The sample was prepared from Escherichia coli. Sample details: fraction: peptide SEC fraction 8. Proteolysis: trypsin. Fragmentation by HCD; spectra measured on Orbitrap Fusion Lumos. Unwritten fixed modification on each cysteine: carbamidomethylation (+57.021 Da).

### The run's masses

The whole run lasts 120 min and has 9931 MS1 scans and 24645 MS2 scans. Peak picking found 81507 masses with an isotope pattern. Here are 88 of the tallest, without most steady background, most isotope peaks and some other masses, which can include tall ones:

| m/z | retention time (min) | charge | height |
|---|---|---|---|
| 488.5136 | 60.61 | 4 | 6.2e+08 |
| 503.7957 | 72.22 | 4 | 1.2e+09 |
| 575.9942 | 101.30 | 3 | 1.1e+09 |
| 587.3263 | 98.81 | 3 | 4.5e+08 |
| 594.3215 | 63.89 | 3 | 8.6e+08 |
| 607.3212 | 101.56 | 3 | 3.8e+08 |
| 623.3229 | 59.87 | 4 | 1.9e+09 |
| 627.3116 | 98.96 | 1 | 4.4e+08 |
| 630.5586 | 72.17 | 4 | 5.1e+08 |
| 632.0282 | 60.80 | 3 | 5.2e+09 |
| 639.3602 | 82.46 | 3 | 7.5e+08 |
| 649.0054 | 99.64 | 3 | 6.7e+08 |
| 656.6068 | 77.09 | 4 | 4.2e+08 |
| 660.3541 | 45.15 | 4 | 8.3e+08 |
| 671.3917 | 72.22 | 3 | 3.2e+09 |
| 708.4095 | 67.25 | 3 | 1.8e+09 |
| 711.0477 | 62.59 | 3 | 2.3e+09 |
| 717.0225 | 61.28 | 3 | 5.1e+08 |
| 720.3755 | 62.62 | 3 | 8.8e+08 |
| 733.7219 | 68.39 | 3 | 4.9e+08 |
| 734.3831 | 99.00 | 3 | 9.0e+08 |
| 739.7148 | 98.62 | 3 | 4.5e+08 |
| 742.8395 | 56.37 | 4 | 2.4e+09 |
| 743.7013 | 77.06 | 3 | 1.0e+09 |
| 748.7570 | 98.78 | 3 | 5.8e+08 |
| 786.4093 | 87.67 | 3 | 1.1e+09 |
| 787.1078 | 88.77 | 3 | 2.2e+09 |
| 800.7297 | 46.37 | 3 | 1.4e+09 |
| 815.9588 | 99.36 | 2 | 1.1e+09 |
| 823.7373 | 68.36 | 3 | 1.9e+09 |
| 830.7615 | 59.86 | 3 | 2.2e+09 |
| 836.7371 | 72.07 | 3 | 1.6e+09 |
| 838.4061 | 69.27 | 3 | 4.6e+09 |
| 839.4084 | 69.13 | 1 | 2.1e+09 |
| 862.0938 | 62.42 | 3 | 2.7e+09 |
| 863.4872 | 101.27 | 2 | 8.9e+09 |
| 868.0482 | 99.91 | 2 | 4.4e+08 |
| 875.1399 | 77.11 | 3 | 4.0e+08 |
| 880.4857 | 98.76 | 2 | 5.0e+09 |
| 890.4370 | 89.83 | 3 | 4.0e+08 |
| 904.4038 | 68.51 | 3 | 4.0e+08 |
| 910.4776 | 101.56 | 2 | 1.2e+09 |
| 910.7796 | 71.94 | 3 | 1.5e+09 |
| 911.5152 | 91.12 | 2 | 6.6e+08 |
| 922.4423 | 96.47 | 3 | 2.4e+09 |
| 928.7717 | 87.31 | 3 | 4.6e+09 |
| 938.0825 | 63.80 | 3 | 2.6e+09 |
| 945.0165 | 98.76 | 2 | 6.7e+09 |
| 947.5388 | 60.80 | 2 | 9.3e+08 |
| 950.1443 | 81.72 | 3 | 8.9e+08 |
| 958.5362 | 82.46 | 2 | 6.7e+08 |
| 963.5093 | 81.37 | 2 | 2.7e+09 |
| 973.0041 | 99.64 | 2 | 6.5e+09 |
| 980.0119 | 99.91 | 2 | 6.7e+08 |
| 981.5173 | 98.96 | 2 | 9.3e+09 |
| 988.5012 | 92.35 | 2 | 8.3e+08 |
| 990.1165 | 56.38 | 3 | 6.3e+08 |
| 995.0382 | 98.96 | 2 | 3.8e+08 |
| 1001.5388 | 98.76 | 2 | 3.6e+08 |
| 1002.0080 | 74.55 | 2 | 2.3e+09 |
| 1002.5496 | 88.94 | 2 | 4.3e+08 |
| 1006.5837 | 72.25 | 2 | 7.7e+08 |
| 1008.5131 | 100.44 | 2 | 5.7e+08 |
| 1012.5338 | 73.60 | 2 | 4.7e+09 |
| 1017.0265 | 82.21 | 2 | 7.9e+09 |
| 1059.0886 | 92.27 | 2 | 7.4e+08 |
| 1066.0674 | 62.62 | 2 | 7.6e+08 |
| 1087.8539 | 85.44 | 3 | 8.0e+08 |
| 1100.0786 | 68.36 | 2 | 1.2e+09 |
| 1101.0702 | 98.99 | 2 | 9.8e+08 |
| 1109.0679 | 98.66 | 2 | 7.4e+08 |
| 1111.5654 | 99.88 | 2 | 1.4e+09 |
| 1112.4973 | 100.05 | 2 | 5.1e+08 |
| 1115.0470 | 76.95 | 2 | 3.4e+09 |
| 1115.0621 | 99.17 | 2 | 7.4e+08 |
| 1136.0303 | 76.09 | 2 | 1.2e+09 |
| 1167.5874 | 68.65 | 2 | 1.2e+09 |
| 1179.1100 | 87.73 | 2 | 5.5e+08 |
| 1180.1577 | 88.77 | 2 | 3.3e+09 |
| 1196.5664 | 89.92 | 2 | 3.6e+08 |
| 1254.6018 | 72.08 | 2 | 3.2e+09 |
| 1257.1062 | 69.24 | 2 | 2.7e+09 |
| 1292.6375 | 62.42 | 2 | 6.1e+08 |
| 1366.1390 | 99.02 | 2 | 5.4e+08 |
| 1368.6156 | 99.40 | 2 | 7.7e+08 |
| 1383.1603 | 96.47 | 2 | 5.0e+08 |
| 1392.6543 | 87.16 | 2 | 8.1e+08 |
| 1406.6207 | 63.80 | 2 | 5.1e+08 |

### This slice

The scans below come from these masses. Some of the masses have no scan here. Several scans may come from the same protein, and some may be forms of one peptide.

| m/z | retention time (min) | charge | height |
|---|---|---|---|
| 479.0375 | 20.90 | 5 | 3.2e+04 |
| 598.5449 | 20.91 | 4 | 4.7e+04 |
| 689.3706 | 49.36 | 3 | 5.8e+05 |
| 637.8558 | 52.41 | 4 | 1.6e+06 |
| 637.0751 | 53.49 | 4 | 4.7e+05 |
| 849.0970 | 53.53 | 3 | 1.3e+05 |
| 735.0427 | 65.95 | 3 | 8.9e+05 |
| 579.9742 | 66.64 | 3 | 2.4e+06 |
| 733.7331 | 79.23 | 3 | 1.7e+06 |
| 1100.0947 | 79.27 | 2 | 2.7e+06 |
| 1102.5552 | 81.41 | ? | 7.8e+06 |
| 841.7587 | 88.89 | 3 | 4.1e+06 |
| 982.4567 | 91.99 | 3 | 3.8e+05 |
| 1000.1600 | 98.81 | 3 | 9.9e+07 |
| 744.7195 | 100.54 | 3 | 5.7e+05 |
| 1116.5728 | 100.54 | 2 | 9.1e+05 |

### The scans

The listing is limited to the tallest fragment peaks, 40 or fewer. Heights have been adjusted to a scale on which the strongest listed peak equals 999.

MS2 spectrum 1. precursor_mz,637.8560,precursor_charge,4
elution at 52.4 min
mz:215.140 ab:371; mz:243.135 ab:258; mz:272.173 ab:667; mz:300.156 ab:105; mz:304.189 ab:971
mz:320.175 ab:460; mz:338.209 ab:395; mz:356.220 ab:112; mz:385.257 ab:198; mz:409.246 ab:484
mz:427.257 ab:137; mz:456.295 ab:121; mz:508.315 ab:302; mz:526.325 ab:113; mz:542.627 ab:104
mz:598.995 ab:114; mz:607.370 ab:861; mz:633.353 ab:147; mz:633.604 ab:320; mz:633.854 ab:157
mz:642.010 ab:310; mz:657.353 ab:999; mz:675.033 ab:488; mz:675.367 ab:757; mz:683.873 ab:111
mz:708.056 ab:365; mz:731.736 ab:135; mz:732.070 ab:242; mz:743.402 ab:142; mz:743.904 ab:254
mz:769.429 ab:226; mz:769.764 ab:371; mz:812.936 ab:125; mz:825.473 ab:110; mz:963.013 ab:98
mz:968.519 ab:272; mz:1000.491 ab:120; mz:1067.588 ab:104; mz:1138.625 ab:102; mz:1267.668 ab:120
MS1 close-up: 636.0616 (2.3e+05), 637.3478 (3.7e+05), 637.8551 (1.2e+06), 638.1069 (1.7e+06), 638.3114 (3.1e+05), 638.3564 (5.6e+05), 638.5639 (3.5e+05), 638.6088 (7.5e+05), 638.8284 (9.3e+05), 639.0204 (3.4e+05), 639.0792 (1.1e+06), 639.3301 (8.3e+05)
Proposed peptide: unassigned

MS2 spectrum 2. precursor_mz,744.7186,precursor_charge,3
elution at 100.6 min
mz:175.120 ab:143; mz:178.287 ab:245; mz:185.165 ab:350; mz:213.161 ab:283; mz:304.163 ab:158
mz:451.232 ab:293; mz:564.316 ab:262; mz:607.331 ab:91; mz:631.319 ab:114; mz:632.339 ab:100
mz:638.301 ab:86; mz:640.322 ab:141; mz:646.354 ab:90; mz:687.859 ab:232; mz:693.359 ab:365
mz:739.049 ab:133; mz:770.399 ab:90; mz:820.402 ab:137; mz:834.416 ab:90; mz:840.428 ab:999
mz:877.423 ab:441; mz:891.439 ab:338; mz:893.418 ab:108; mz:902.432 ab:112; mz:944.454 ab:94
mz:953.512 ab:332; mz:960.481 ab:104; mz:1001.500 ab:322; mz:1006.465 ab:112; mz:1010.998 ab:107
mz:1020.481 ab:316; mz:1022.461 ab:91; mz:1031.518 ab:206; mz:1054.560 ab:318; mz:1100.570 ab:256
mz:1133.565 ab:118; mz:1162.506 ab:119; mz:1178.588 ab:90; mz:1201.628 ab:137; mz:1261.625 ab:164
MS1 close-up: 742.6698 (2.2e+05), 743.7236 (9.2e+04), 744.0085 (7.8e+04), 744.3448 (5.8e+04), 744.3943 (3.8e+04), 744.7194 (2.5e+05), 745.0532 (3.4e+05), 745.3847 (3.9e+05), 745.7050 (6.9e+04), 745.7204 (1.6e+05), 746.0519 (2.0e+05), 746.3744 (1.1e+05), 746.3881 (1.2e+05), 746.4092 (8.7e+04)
Proposed peptide: VIAGFAGGTADAFTLFELFER [99%]
Protein: ATP-dependent protease subunit HslV (hslV, P0A7C0)
Annotated peaks: 175.120 (y1), 185.165 (a2), 213.161 (b2), 304.163 (y2), 451.232 (y3), 564.316 (y4), 693.359 (y5), 739.049 (precursor-NH3^3), 840.428 (y6), 953.512 (y7), 960.481 (b11), 1001.500 (y19-H2O^2), 1031.518 (b12), 1054.560 (y8), 1178.588 (b13), 1201.628 (y9), 1261.625 (b14-H2O)
Apparently also in the isolation window: VLYFESYVVIEGGM(+15.99)TNLER (3+), giving 632.339 (y5), 893.418 (y8), 902.432 (b7), 1022.461 (y9), 1100.570 (b9)

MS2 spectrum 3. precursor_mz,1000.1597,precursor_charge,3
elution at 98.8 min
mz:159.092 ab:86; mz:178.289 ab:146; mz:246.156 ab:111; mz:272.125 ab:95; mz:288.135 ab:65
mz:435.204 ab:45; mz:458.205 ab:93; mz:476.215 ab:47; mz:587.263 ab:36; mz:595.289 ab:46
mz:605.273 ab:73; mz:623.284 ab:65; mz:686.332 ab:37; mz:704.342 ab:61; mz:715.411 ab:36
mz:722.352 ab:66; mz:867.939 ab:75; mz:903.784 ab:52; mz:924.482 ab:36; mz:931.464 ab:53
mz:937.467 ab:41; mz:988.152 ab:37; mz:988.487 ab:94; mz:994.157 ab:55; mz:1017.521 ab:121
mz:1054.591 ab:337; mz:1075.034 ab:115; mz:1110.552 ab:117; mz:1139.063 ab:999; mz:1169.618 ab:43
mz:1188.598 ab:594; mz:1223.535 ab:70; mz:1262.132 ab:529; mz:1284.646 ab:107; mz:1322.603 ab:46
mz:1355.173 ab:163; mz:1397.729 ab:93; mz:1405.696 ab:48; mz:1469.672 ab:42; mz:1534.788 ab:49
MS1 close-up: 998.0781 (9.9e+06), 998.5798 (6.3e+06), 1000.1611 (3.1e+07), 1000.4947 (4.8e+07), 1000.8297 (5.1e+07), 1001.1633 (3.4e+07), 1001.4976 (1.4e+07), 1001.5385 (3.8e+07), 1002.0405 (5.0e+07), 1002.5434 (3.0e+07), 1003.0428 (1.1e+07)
Proposed peptide: STTWFVGADWLAEHIDDPEIQIIDAR [99%]
Protein: 3-mercaptopyruvate sulfurtransferase (sseA, P58388)
Annotated peaks: 159.092 (imm(W)), 246.156 (y2), 272.125 (b3-H2O), 288.135 (TW internal), 435.204 (TWF internal), 458.205 (b4-H2O), 476.215 (b4), 595.289 (a5), 605.273 (b5-H2O), 623.284 (b5), 704.342 (b6-H2O), 715.411 (y6), 722.352 (b6), 867.939 (y15^2), 903.784 (y23^3), 924.482 (y16^2), 937.467 (y24^3), 994.157 (precursor-H2O^3), 1017.521 (y17^2), 1054.591 (y9), 1075.034 (y18^2), 1110.552 (y19^2), 1139.063 (y20^2), 1169.618 (y10), 1188.598 (y21^2), 1262.132 (y22^2), 1284.646 (y11), 1355.173 (y23^2), 1397.729 (y12), 1405.696 (y24^2), 1534.788 (y13)

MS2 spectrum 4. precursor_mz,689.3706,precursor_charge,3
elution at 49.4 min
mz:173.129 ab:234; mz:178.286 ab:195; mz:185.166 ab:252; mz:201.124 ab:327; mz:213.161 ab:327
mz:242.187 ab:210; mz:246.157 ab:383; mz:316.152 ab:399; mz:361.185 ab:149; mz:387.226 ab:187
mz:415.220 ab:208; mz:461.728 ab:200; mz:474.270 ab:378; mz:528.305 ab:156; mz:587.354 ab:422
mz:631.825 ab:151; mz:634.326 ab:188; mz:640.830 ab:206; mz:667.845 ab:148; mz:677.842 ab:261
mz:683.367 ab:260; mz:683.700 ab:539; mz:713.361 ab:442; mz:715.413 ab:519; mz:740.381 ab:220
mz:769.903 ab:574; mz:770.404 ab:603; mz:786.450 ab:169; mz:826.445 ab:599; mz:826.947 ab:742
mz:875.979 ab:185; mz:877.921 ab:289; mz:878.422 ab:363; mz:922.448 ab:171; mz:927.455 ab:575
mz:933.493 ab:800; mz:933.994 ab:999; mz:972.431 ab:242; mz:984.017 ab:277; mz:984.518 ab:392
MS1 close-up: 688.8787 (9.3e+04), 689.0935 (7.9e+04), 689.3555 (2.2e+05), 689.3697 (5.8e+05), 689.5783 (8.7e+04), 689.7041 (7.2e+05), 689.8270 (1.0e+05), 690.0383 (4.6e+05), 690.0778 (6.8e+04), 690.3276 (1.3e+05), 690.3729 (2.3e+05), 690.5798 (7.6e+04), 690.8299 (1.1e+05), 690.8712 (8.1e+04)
Proposed peptide: VTDVLLASHENTAQIIDAR [99%]
Protein: 3-mercaptopyruvate sulfurtransferase (sseA, P58388)
Annotated peaks: 173.129 (a2), 185.166 (VL-CO internal), 201.124 (b2), 213.161 (VL internal), 246.157 (y2), 316.152 (b3), 361.185 (y3), 387.226 (a4), 415.220 (b4), 474.270 (y4), 528.305 (b5), 587.354 (y5), 631.825 (b12-H2O^2), 634.326 (y11^2), 640.830 (b12^2), 677.842 (y12^2), 683.367 (precursor-H2O^3), 683.700 (precursor-NH3^3), 713.361 (y13^2), 715.413 (y6), 740.381 (b14^2), 769.903 (y14^2), 770.404 (y14^2 13C), 786.450 (y7), 826.445 (y15^2), 826.947 (y15^2 13C), 875.979 (y16^2), 933.493 (y17^2), 933.994 (y17^2 13C), 984.017 (y18^2), 984.518 (y9-NH3)

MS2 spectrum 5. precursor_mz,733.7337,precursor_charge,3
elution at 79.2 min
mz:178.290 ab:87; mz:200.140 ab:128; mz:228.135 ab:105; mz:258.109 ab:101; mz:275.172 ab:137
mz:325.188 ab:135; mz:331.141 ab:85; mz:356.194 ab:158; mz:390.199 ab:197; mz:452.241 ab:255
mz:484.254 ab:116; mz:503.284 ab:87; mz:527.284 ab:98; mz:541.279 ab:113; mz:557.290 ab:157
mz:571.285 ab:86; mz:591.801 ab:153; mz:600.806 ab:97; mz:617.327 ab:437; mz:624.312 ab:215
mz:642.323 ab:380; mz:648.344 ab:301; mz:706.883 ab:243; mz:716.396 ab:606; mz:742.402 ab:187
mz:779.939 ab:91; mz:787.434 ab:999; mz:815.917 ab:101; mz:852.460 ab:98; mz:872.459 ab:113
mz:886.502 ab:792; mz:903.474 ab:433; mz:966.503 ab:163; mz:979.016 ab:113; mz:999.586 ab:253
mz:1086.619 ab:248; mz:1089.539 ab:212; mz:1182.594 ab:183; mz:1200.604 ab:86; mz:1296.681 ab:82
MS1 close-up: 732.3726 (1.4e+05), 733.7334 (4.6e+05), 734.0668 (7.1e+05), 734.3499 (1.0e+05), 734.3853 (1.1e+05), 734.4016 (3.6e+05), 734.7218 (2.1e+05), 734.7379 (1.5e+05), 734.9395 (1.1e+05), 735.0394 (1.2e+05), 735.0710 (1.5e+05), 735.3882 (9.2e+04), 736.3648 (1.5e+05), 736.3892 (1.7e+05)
Proposed peptide: NLQQSAPINFSLVAVNLDQK [99%]
Protein: tRNA-cytidine(32) 2-sulfurtransferase (ttcA, Q8X8Q5)
Annotated peaks: 200.140 (a2), 228.135 (b2), 275.172 (y2), 325.188 (PIN internal), 356.194 (b3), 390.199 (y3), 484.254 (b4), 503.284 (y4), 571.285 (b5), 617.327 (y5), 624.312 (b6-H2O), 642.323 (b6), 716.396 (y6), 787.434 (y7), 852.460 (b8), 886.502 (y8), 966.503 (b9), 999.586 (y9), 1086.619 (y10), 1182.594 (b11-H2O), 1200.604 (b11)
Apparently also in the isolation window: GEAIGVIAAQSIGEPGTQLTMR (3+), giving 258.109 (b3), 527.284 (b6), 903.474 (y8), 1089.539 (y10), 1296.681 (b14)

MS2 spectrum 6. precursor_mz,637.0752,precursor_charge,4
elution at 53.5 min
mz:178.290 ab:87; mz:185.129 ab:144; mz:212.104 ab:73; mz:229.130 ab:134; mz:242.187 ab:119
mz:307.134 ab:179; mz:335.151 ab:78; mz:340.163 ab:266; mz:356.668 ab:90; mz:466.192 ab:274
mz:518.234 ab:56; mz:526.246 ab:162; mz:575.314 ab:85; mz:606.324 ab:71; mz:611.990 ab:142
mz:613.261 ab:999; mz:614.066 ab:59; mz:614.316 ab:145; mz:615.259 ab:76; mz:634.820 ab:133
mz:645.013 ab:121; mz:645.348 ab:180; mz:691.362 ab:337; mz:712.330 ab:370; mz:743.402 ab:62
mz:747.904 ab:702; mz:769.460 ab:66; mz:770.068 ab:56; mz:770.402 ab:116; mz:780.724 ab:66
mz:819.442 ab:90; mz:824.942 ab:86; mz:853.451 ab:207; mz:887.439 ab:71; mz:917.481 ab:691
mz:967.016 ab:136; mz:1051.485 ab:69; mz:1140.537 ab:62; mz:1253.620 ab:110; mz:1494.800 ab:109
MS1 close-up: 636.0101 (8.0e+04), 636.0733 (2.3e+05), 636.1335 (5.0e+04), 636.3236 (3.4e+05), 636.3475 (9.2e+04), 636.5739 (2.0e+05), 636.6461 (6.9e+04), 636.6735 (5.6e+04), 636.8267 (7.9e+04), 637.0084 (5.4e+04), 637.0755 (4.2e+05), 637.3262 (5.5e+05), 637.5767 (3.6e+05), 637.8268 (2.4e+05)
Proposed peptide: LKPGQDSIHYEILPGGQVFMCR [90%]
Protein: Antitoxin PrlF (prlF, P15373)
Annotated peaks: 212.104 (PGG internal), 242.187 (b2), 307.134 (y4^2), 335.151 (y2), 340.163 (PGGQ internal), 356.668 (y5^2), 466.192 (y3), 526.246 (y9^2), 611.990 (b17^3), 613.261 (y4), 634.820 (b11^2), 645.013 (b18^3), 645.348 (b18^3 13C), 691.362 (b12^2), 712.330 (y5), 747.904 (b13^2), 824.942 (b15^2), 853.451 (b16^2), 917.481 (b17^2), 967.016 (b18^2), 1051.485 (y9), 1494.800 (b13)

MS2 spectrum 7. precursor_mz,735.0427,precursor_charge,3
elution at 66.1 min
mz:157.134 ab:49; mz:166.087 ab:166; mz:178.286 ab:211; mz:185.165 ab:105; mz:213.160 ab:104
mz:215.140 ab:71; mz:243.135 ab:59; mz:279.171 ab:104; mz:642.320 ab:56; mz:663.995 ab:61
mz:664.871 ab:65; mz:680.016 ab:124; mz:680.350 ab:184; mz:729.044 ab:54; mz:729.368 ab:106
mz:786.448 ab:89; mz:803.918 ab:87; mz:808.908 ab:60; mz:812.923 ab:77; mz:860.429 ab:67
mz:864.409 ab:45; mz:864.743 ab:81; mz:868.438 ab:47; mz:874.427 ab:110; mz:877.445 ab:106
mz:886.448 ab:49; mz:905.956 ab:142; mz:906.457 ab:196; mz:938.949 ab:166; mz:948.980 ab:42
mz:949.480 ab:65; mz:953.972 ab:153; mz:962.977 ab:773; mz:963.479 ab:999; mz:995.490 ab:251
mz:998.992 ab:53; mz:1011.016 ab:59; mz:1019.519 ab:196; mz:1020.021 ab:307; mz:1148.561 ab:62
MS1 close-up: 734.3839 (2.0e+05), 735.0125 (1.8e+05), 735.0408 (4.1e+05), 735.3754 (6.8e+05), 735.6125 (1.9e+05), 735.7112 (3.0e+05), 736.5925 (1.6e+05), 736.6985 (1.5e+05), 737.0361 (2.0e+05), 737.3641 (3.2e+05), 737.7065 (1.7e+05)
Proposed peptide: ELGVNQDKHLIVYDEGNLF [90%]
Protein: 3-mercaptopyruvate sulfurtransferase (sseA, P58388)
Annotated peaks: 166.087 (y1), 215.140 (a2), 243.135 (b2), 279.171 (y2), 664.871 (b12-H2O^2), 729.044 (precursor-H2O^3), 729.368 (precursor-NH3^3), 803.918 (b14-H2O^2), 812.923 (b14^2), 868.438 (b15-H2O^2), 877.445 (b15^2), 905.956 (b16^2), 906.457 (b16^2 13C), 953.972 (b17-H2O^2), 962.977 (b17^2), 963.479 (b17^2 13C), 1019.519 (b18^2), 1020.021 (b18^2 13C)

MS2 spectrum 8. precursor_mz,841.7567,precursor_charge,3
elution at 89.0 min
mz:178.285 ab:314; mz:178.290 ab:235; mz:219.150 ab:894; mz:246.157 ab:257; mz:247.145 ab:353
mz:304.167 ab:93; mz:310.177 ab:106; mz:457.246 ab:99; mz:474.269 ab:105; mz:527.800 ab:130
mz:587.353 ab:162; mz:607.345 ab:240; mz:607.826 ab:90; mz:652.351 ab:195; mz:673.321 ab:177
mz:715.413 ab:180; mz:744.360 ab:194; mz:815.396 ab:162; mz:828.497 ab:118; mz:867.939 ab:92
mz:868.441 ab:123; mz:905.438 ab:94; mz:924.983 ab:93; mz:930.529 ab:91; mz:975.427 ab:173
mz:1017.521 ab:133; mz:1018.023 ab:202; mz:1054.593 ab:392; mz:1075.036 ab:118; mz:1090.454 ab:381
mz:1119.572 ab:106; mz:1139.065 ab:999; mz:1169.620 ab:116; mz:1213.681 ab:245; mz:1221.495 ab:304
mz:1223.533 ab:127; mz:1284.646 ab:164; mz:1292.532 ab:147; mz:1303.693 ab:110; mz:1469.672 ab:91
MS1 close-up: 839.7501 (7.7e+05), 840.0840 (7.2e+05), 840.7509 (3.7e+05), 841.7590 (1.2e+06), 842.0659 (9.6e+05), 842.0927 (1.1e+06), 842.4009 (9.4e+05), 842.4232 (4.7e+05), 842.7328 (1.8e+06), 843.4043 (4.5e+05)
Against scan 3, this peptide measures about 475.21 Da lighter. The peaks in common include scan 3's y6, y9, y10, y11, y15^2, y17^2, y18^2 and y20^2. Moved by the same mass: scan 3's b6 to 247.145 (b2 here).
Proposed peptide: FVGADWLAEHIDDPEIQIIDAR [99%]
Protein: 3-mercaptopyruvate sulfurtransferase (sseA, P58388)
Annotated peaks: 219.150 (a2), 246.157 (y2), 247.145 (b2), 304.167 (b3), 457.246 (y4-NH3), 474.269 (y4), 527.800 (y9^2), 587.353 (y5), 715.413 (y6), 828.497 (y7), 867.939 (y15^2), 868.441 (y15^2 13C), 1017.521 (y17^2), 1018.023 (y17^2 13C), 1054.593 (y9), 1075.036 (y18^2), 1139.065 (y20^2), 1169.620 (y10), 1284.646 (y11), 1469.672 (b13)

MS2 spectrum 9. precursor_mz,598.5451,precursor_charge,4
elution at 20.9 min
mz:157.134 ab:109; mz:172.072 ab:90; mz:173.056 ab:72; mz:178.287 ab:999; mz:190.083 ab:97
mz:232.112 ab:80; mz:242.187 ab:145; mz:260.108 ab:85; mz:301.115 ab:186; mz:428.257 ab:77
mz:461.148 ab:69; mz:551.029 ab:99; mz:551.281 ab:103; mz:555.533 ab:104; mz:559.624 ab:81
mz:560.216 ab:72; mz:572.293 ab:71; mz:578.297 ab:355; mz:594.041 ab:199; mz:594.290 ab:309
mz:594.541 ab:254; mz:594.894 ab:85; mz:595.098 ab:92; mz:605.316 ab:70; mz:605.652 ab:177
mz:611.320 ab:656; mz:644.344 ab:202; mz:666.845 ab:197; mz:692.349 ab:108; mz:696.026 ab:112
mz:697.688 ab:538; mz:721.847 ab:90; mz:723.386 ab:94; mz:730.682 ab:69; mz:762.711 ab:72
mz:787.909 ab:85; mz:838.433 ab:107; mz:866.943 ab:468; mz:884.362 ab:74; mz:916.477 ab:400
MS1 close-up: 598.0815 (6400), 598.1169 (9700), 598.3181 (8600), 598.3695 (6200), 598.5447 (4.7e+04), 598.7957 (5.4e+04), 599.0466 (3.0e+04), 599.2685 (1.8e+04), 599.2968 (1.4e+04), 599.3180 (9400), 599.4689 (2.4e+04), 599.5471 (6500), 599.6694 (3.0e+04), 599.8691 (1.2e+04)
Proposed peptide: DGQCVVGTELNATHHRPVSEGK [90%]
Protein: Proofreading thioesterase EntH (entH, P0A8Y8)
Annotated peaks: 173.056 (b2), 232.112 (CV-CO internal), 260.108 (CV internal), 301.115 (b3), 461.148 (b4), 555.533 (y20^4), 560.216 (b5), 578.297 (y16^3), 594.041 (precursor-H2O^4), 594.290 (precursor-NH3^4), 594.541 (precursor-NH3^4 13C), 611.320 (y17^3), 644.344 (y18^3), 666.845 (y12^2), 697.688 (y19^3), 723.386 (y13^2), 787.909 (y14^2), 838.433 (y15^2), 866.943 (y16^2), 916.477 (y17^2)

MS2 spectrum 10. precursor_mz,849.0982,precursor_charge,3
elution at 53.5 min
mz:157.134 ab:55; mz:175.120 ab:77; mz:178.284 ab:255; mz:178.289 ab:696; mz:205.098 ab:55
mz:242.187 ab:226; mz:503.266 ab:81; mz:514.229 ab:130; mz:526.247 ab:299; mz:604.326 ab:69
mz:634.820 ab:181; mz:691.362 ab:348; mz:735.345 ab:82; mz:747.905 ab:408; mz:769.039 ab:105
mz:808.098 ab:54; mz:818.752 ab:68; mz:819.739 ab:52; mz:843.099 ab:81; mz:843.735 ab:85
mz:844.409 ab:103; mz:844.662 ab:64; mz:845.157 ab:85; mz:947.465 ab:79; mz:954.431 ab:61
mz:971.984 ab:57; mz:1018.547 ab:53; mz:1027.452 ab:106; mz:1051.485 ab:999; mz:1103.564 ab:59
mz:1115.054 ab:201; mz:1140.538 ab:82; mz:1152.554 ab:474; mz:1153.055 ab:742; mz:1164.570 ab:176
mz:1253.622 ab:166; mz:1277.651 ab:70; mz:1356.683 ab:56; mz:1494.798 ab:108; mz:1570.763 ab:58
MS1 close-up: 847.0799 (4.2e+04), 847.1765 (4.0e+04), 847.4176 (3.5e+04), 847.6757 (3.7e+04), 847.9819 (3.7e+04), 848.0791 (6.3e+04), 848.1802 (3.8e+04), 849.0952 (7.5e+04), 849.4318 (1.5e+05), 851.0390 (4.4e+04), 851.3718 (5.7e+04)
The same neutral mass as scan 6, at another charge and at about the same time. The peaks in common include scan 6's b2, b11^2, b12^2, b13, b13^2, y9 and y9^2.
Proposed peptide: LKPGQDSIHYEILPGGQVFMCR [90%]
Protein: Antitoxin PrlF (prlF, P15373)
Annotated peaks: 175.120 (y1), 242.187 (b2), 526.247 (y9^2), 634.820 (b11^2), 691.362 (b12^2), 747.905 (b13^2), 843.099 (precursor-H2O^3), 954.431 (y8), 1051.485 (y9), 1152.554 (y20^2), 1153.055 (y20^2 13C), 1164.570 (y10), 1277.651 (y11), 1494.798 (b13)

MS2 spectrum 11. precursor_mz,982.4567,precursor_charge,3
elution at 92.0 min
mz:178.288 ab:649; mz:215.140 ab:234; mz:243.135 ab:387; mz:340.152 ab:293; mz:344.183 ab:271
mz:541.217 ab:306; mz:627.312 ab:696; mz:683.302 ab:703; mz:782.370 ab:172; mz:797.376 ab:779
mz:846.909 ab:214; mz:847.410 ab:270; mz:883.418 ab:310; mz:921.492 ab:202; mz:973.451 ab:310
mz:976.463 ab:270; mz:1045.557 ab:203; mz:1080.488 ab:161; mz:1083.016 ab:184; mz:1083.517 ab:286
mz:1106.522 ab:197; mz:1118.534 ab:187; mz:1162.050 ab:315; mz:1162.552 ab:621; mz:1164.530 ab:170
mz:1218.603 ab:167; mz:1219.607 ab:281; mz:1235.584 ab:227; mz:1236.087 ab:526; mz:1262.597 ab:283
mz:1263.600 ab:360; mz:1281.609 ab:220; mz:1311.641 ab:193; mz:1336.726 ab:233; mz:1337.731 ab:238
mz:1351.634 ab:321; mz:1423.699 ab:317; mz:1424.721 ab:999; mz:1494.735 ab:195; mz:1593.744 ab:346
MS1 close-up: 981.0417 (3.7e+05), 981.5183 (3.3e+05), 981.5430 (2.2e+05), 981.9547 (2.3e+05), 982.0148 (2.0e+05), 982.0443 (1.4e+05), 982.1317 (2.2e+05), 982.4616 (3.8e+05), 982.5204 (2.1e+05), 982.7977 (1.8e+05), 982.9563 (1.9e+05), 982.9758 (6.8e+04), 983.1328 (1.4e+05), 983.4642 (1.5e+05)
Proposed peptide: IETMFSAMQNVVPSHLCDTNLFDFK via the M+1 peak [55%]; or IETMFSAMQN(+0.98)VVPSHLCDTNLFDFK [20%]; or none of these [25%]
Protein: tRNA-cytidine(32) 2-sulfurtransferase (ttcA, Q8X8Q5), if the peptide is right
Annotated peaks, taking the likeliest candidate: 215.140 (a2), 243.135 (b2), 344.183 (b3), 797.376 (y13^2), 846.909 (y14^2), 847.410 (y14^2 13C), 973.451 (b17^2), 976.463 (precursor-NH3^3), 1083.016 (y18^2), 1083.517 (y18^2 13C), 1118.534 (y19^2), 1162.050 (y20^2), 1162.552 (y20^2 13C), 1235.584 (y21^2), 1236.087 (y21^2 13C), 1351.634 (b12), 1593.744 (y13)

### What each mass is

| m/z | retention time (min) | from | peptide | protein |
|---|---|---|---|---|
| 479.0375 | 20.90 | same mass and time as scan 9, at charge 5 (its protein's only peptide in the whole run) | DGQCVVGTELNATHHRPVSEGK | entH (rests on one peptide) |
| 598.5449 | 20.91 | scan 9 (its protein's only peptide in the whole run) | DGQCVVGTELNATHHRPVSEGK | entH (rests on one peptide) |
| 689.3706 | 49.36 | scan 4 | VTDVLLASHENTAQIIDAR | sseA |
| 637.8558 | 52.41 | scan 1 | unlabelled | - |
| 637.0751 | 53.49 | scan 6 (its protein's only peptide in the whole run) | LKPGQDSIHYEILPGGQVFMCR | prlF (rests on one peptide) |
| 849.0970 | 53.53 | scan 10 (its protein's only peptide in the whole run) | LKPGQDSIHYEILPGGQVFMCR | prlF (rests on one peptide) |
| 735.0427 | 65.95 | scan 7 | ELGVNQDKHLIVYDEGNLF | sseA |
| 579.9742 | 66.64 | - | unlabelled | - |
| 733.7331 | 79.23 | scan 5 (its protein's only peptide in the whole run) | NLQQSAPINFSLVAVNLDQK | ttcA (rests on one peptide) |
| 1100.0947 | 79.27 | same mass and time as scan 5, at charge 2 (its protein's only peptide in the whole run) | NLQQSAPINFSLVAVNLDQK | ttcA (rests on one peptide) |
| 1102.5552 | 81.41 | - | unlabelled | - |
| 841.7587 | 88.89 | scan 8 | FVGADWLAEHIDDPEIQIIDAR | sseA |
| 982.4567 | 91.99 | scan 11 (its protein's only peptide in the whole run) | IETMFSAMQNVVPSHLCDTNLFDFK via the M+1 peak (uncertain) | ttcA, if the peptide is right (rests on one peptide) |
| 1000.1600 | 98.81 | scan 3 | STTWFVGADWLAEHIDDPEIQIIDAR | sseA |
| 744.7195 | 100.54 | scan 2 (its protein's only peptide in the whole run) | VIAGFAGGTADAFTLFELFER | hslV (rests on one peptide) |
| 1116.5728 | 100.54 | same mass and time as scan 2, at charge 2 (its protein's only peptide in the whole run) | VIAGFAGGTADAFTLFELFER | hslV (rests on one peptide) |

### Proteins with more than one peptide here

- Scans 3, 4, 7 and 8: 4 peptides of 3-mercaptopyruvate sulfurtransferase (sseA, P58388). These scans cover residues 2-27, 81-99 and 157-175 of its 281 residues.